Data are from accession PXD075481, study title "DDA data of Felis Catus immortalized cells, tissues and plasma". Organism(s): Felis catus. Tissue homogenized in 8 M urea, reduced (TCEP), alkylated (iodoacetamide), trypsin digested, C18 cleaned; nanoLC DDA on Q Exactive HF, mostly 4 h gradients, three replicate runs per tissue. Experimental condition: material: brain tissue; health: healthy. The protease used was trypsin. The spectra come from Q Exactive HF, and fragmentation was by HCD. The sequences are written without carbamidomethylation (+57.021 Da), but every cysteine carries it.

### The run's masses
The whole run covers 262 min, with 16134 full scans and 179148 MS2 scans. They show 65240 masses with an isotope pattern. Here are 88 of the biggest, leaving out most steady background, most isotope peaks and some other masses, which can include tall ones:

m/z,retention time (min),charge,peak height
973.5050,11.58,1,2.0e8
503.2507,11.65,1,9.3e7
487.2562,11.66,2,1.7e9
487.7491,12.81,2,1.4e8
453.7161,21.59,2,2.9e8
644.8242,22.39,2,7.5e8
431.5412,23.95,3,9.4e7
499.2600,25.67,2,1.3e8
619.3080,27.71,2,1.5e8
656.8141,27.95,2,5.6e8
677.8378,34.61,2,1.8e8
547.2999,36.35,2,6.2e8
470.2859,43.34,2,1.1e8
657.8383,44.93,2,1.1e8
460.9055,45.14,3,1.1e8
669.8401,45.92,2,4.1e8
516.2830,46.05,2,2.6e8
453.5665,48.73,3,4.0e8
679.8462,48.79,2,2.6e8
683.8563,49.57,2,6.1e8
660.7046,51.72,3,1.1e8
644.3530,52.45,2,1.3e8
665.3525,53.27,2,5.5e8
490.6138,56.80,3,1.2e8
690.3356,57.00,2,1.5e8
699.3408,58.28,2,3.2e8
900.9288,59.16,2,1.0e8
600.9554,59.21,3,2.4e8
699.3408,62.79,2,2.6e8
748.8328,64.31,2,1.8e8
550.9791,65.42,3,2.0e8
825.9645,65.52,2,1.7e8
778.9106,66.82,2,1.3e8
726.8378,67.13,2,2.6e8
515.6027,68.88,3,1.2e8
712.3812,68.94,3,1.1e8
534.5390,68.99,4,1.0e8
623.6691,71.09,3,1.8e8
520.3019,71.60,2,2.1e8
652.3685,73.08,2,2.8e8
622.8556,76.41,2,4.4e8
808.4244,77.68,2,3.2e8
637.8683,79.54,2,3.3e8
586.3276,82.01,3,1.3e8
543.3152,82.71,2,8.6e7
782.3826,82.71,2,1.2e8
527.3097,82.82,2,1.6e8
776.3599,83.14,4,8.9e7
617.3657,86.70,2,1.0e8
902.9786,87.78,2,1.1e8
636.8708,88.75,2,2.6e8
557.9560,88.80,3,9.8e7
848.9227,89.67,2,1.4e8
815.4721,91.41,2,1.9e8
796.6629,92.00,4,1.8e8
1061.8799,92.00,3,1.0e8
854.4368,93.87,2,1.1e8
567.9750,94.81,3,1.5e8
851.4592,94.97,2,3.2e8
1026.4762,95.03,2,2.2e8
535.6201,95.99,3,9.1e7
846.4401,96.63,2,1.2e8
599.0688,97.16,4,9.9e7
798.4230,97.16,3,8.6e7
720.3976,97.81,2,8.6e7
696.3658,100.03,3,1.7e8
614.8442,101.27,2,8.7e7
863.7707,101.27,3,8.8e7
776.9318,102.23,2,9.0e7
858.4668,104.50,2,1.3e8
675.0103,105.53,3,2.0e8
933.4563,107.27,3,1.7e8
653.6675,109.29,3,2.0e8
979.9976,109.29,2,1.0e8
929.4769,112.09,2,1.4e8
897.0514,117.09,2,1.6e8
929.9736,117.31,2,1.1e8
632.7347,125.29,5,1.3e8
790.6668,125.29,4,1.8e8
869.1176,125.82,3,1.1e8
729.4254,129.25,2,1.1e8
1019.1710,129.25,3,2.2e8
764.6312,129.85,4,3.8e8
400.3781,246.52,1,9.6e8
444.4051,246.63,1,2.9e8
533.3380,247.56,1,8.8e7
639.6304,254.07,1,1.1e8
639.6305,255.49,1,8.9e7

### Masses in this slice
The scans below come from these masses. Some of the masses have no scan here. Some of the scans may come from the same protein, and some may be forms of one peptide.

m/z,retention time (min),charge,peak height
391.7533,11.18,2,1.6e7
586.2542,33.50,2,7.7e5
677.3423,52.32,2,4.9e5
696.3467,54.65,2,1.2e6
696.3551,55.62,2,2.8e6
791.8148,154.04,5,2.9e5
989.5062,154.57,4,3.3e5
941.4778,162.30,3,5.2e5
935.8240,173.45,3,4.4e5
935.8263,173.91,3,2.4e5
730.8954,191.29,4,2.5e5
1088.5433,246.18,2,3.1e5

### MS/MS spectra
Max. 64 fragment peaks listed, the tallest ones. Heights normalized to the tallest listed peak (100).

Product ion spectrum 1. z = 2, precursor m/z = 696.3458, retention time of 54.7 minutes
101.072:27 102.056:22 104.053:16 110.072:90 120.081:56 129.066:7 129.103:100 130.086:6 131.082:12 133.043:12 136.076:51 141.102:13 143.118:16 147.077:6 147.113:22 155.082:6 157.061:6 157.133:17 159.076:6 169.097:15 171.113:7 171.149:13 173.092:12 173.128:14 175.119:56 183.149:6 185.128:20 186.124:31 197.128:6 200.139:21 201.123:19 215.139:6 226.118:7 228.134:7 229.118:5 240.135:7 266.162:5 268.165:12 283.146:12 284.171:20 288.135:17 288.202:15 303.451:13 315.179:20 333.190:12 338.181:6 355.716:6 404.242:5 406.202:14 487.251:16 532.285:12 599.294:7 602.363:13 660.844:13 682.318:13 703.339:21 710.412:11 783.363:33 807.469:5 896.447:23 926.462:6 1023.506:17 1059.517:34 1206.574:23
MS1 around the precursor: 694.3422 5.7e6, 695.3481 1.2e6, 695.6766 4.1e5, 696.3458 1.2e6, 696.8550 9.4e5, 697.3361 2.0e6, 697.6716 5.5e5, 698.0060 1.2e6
Assignment: GKFYLTFEGSSR - very strong, 99%
From: SH3-containing GRB2-like protein 3-interacting protein 1 (SGIP1, A0ABI7Z037)
Fragment matches:
120.081  imm F
175.119  y1
136.076  imm Y
1059.517  y9
783.363  y7
186.124  b2
896.447  y8
1206.574  y10
102.056  imm E
315.179  b3-H2O
169.097  b2-NH3
406.202  y4
682.318  y6
333.190  b3

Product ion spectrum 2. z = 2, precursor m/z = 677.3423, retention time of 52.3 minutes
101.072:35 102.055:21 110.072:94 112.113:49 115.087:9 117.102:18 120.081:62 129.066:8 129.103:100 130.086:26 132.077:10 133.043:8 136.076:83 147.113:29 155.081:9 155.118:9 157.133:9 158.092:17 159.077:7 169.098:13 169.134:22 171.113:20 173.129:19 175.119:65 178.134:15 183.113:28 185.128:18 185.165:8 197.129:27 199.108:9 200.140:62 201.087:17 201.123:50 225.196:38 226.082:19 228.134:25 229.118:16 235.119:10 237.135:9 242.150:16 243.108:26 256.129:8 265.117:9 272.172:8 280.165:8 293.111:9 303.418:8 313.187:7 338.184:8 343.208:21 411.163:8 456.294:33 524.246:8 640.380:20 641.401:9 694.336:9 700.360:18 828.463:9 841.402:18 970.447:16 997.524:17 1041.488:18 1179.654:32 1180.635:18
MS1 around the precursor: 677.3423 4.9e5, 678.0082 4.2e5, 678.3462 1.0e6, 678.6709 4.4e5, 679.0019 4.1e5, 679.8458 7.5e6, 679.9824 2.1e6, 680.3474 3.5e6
Assignment: LAQAEFYVCPR - very strong, 99%
From: Uncharacterized protein (A0ABI7XMW7)
Fragment matches:
136.076  imm Y
175.119  y1
120.081  imm F
101.072  imm Q
102.055  imm E
841.402  y6
1041.488  y8
185.128  b2
158.092  y1-NH3
970.447  y7
157.133  a2
694.336  y5
133.043  imm C(cam)
272.172  y2
313.187  b3

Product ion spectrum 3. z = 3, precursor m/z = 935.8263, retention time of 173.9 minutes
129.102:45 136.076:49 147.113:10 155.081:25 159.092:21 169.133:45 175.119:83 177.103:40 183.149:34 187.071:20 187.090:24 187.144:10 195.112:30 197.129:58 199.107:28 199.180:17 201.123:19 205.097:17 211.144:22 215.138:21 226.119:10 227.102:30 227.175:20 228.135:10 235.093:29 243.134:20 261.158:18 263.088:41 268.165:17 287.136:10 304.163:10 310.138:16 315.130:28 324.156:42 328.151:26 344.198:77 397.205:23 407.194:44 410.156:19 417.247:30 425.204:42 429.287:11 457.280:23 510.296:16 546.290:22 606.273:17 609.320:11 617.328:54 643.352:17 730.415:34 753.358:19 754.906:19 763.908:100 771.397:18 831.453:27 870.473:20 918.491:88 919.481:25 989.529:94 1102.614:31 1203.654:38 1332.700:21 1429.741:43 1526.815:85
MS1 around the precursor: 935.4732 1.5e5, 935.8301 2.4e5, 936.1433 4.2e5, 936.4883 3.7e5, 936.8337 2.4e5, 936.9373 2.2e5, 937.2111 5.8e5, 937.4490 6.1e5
Assignment: MMFPVFLGEQVPPETLASTLAELER - very strong, 99%
From: glutathione transferase (A0ABI7ZEY2)
Fragment matches:
763.908  y14(2+)
989.529  y9
918.491  y8
1526.815  y14
175.119  y1
344.198  int(FPV)
197.129  int(PV)
617.328  y5
169.133  int(PV-CO)
1429.741  y13
324.156  int(PPE)
425.204  int(PPET)
263.088  b2
1203.654  y11
730.415  y6
1102.614  y10
417.247  y3
227.102  int(PE)
195.112  int(PP)
235.093  a2
315.130  int(GEQ)
199.107  int(PE-CO)
831.453  y7
328.151  int(PET)
457.280  int(PVFL)
546.290  y4
215.138  int(TL)
1332.700  y12
187.071  int(GE)
243.134  int(EL)
753.358  b6
754.906  y14-H2O(2+)
410.156  b3
261.158  int(FL)
606.273  b5
310.138  int(PET-H2O)
287.136  y2-NH3
187.144  int(TL-CO)
228.135  int(QV)
304.163  y2

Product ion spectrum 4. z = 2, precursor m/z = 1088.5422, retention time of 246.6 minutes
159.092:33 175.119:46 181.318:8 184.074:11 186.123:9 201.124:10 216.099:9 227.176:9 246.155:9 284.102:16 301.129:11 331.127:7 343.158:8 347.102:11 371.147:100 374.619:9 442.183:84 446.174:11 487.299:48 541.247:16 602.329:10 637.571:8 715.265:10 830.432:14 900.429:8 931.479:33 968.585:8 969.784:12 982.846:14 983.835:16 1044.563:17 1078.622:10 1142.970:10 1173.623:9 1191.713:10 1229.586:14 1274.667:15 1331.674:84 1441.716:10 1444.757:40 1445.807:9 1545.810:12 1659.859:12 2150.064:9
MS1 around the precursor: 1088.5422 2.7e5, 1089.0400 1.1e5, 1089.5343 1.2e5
Assignment: WNTDNTLGTEITVEDQLAR - very strong, 99%
From: Non-selective voltage-gated ion channel VDAC1 (VDAC2, A0ABI8A0Q6)
Fragment matches:
1331.674  y12
487.299  y4
175.119  y1
1444.757  y13
159.092  imm W
931.479  y8
1044.563  y9
284.102  b2-NH3
1274.667  y11
830.432  y7
1659.859  y15
1545.810  y14
301.129  b2
602.329  y5
201.124  int(TV)
715.265  b6-NH3
216.099  int(NT)
1173.623  y10
246.155  y2
331.127  int(NTD)

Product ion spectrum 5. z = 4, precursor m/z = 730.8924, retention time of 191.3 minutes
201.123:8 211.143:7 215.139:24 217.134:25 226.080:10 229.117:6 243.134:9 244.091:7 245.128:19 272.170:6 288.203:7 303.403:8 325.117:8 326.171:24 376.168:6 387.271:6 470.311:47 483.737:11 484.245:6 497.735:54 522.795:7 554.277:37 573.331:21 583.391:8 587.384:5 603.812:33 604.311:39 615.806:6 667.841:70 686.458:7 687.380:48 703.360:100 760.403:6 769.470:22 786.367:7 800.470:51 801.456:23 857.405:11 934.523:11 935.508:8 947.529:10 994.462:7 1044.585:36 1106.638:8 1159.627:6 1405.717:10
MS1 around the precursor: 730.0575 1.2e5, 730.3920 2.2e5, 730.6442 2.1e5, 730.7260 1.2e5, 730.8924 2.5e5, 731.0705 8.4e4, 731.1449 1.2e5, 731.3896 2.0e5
Assignment: no peptide assigned

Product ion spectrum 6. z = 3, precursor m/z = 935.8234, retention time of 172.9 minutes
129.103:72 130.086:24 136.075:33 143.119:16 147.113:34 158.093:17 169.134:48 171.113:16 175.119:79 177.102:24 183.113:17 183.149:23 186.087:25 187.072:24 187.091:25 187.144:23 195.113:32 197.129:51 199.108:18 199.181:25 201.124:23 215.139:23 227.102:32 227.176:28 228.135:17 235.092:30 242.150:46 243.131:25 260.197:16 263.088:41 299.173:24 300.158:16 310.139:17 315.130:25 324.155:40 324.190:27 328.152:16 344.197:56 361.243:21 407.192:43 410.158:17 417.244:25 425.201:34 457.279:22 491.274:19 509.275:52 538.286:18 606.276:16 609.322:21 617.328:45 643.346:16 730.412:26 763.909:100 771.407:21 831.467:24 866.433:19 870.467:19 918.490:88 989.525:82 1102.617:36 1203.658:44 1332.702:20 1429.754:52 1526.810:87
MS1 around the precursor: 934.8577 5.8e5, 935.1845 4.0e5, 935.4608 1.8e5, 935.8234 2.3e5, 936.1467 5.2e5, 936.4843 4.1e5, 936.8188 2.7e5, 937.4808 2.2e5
The same precursor as scan 3. Shared peaks include that scan's y8, y9, y10, y11, y12, y13, y14 and y14(2+).
Assignment: MMFPVFLGEQVPPETLASTLAELER - very strong, 99%
From: glutathione transferase (A0ABI7ZEY2)
Fragment matches:
763.909  y14(2+)
918.490  y8
1526.810  y14
989.525  y9
175.119  y1
344.197  int(FPV)
1429.754  y13
197.129  int(PV)
169.134  int(PV-CO)
617.328  y5
1203.658  y11
263.088  b2
324.155  int(PPE)
1102.617  y10
425.201  int(PPET)
227.102  int(PE)
195.113  int(PP)
235.092  a2
730.412  y6
315.130  int(GEQ)
417.244  y3
187.072  int(GE)
831.467  y7
187.144  int(TL-CO)
215.139  int(TL)
457.279  int(PVFL)
609.322  int(PPETLA)
1332.702  y12
866.433  b7
199.108  int(PE-CO)
538.286  int(PPETL)
310.139  int(PET-H2O)
228.135  int(QV)
158.093  y1-NH3
410.158  b3
606.276  b5
143.119  int(LG-CO)
300.158  y5-H2O(2+)
643.346  int(PVFLGE)
171.113  int(LG)
328.152  int(PET)

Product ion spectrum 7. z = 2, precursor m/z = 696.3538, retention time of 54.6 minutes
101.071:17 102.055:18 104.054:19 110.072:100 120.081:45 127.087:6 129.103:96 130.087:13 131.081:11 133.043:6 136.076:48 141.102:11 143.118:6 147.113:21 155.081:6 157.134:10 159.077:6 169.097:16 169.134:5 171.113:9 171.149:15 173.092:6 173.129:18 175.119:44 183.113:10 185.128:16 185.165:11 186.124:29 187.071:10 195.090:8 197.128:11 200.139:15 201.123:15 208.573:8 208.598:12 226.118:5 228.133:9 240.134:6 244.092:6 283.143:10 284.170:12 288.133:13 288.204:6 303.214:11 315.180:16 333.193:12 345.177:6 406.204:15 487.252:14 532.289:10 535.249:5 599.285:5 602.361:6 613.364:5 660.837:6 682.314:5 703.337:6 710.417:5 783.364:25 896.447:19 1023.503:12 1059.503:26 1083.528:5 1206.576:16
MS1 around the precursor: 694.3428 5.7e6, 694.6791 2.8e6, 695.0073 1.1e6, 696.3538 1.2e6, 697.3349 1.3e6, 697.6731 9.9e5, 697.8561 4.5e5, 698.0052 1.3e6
The same precursor as scan 1 and at about the same time. Shared peaks include scan 1's b3, y1, y4, y6, y7, y8, y9 and y10.
Assignment: GKFYLTFEGSSR - very strong, 99%
From: SH3-containing GRB2-like protein 3-interacting protein 1 (SGIP1, A0ABI7Z037)
Fragment matches:
136.076  imm Y
120.081  imm F
175.119  y1
186.124  b2
1059.503  y9
783.364  y7
896.447  y8
102.055  imm E
169.097  b2-NH3
315.180  b3-H2O
1206.576  y10
406.204  y4
333.193  b3
682.314  y6
535.249  y5

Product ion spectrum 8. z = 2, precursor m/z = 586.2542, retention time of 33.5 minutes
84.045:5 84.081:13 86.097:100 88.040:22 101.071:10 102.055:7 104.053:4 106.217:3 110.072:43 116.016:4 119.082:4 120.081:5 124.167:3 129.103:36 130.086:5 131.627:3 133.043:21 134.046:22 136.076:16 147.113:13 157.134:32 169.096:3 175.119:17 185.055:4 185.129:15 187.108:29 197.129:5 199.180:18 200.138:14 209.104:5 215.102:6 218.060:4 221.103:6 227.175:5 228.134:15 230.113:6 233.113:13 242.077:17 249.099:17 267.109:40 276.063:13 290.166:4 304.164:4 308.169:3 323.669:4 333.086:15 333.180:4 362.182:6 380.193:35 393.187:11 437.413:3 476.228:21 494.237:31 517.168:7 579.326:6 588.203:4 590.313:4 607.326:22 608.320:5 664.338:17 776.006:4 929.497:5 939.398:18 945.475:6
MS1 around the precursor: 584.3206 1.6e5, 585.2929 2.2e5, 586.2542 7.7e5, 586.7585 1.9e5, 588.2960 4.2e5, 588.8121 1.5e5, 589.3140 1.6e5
Assignment: EHINLGCDVD - very strong, 99%
From: Non-selective voltage-gated ion channel VDAC1 (VDAC2, A0ABI8A0Q6)
Fragment matches:
86.097  imm L/I
110.072  imm H
267.109  b2
380.193  b3
494.237  b4
88.040  imm D
134.046  y1
607.326  b5
133.043  imm C(cam)
476.228  b4-H2O
939.398  b8
664.338  b6
249.099  b2-H2O
228.134  int(IN)
333.086  int(GCD)
200.138  int(IN-CO)
233.113  y2
276.063  int(CD)
102.055  a1
579.326  a5
362.182  b3-H2O
215.102  y2-H2O
84.045  imm E-H2O
218.060  int(GC)
304.164  b5(2+)
323.669  b6-H2O(2+)

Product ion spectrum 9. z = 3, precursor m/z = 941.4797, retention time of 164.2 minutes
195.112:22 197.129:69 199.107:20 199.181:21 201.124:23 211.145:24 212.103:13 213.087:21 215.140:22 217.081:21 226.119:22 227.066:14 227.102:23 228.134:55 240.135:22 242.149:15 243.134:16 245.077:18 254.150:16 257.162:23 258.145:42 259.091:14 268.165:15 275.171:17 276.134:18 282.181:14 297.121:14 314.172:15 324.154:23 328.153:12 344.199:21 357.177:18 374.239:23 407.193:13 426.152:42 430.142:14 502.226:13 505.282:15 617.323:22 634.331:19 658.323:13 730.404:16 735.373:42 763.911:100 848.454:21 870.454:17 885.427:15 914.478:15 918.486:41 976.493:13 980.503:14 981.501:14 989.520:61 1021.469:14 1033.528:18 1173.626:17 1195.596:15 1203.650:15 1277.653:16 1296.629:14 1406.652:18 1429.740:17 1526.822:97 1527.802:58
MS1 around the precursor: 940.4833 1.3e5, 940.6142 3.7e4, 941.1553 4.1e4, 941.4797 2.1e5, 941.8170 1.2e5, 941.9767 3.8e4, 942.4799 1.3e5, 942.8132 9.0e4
Assignment: MM(+15.99)FPVFLGEQVPPETLASTLAELER via the M+1 peak - moderate, 70%; M(+15.99)MFPVFLGEQVPPETLASTLAELER via the M+1 peak - very weak, 20%
The peaks do not settle the modification site.
From: glutathione transferase (A0ABI7ZEY2)
Fragment matches (best match):
763.911  y14(2+)
1526.822  y14
989.520  y9
426.152  b3
918.486  y8
324.154  int(PPE)
617.323  y5
848.454  y23(3+)
344.199  int(FPV)
357.177  int(EQV)
1429.740  y13
730.404  y6
314.172  int(LAE)
1203.650  y11

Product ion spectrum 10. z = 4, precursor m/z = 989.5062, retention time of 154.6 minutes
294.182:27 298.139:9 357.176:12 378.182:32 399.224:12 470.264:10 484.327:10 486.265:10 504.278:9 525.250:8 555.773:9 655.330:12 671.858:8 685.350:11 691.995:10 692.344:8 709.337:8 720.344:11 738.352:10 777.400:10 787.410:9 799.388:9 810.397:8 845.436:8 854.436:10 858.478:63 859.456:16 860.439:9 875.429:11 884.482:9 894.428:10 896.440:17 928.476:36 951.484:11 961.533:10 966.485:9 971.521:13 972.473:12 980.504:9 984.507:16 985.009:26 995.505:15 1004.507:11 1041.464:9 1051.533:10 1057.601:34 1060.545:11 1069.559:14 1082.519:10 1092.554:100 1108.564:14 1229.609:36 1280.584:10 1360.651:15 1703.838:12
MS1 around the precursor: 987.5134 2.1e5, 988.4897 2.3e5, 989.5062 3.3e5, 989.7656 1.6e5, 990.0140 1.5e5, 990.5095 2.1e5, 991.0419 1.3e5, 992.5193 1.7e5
Assignment: FLKDQDFLAGPHISVADLVAITELMHPVSAGCQVFK via the M+1 peak - strong, 90%
From: glutathione transferase (A0ABI7ZEY2)
Fragment matches:
1092.554  y10
1229.609  y11
294.182  y2
985.009  p-NH3(4+)
896.440  y8
984.507  b18(2+)
995.505  y9
1360.651  y12
1069.559  b20(2+)
1703.838  y15
399.224  int(VADL)
685.350  b12(2+)
1060.545  b9-H2O
894.428  b7
486.265  b4-H2O
738.352  y6
504.278  b4

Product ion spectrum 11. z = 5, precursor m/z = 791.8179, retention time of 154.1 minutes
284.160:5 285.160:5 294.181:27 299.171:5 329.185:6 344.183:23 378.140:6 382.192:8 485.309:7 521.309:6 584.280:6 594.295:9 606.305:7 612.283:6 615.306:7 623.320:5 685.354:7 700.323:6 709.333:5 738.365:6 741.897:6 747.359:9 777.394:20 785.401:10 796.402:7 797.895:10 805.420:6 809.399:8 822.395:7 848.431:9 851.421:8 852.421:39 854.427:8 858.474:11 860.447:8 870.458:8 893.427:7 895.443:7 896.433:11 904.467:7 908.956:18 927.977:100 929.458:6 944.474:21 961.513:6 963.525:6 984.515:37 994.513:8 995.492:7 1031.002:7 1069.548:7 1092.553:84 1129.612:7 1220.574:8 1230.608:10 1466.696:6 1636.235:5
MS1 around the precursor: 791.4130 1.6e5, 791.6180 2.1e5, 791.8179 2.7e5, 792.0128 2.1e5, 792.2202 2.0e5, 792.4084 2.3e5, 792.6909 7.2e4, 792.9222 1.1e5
Assignment: FLKDQDFLAGPHISVADLVAITELMHPVSAGCQVFK via the M+1 peak - very strong, 98%
From: glutathione transferase (A0ABI7ZEY2)
Fragment matches:
927.977  b17(2+)
1092.553  y10
852.421  y15(2+)
984.515  b18(2+)
294.181  y2
344.183  int(ITE)
944.474  y17(2+)
908.956  y16(2+)
896.433  y8
785.401  b14(2+)
747.359  b6
809.399  y7
870.458  b16(2+)
382.192  int(LMH)
685.354  b12(2+)
615.306  y11(2+)
606.305  y16(3+)
1069.548  b20(2+)
995.492  y9
738.365  y6
741.897  b13(2+)
521.309  y4
284.160  int(PVS)

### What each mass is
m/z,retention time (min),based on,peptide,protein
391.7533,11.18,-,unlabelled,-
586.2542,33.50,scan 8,EHINLGCDVD,VDAC2
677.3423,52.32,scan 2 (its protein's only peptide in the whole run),LAQAEFYVCPR,Uncharacterized protein (A0ABI7XMW7) (rests on one peptide)
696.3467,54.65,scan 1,GKFYLTFEGSSR,SGIP1
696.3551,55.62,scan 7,GKFYLTFEGSSR,SGIP1
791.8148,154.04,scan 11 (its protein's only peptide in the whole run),FLKDQDFLAGPHISVADLVAITELMHPVSAGCQVFK via the M+1 peak,glutathione transferase (A0ABI7ZEY2) (rests on one peptide)
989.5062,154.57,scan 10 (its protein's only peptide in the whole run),FLKDQDFLAGPHISVADLVAITELMHPVSAGCQVFK via the M+1 peak,glutathione transferase (A0ABI7ZEY2) (rests on one peptide)
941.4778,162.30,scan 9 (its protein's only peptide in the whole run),MM(+15.99)FPVFLGEQVPPETLASTLAELER via the M+1 peak (site uncertain),glutathione transferase (A0ABI7ZEY2) (rests on one peptide)
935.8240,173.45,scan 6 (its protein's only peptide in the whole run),MMFPVFLGEQVPPETLASTLAELER,glutathione transferase (A0ABI7ZEY2) (rests on one peptide)
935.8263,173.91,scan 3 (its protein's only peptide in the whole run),MMFPVFLGEQVPPETLASTLAELER,glutathione transferase (A0ABI7ZEY2) (rests on one peptide)
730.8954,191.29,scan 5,unlabelled,-
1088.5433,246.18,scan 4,WNTDNTLGTEITVEDQLAR,VDAC2

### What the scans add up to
- Scans 3, 6, 9, 10 and 11: 2 peptides of glutathione transferase (A0ABI7ZEY2). These scans cover residues 155-179 and 188-223 of its 277 residues.
- Scans 4 and 8: 2 peptides of Non-selective voltage-gated ion channel VDAC1 (VDAC2, A0ABI8A0Q6). These scans cover residues 151-169 and 197-206 of its 359 residues.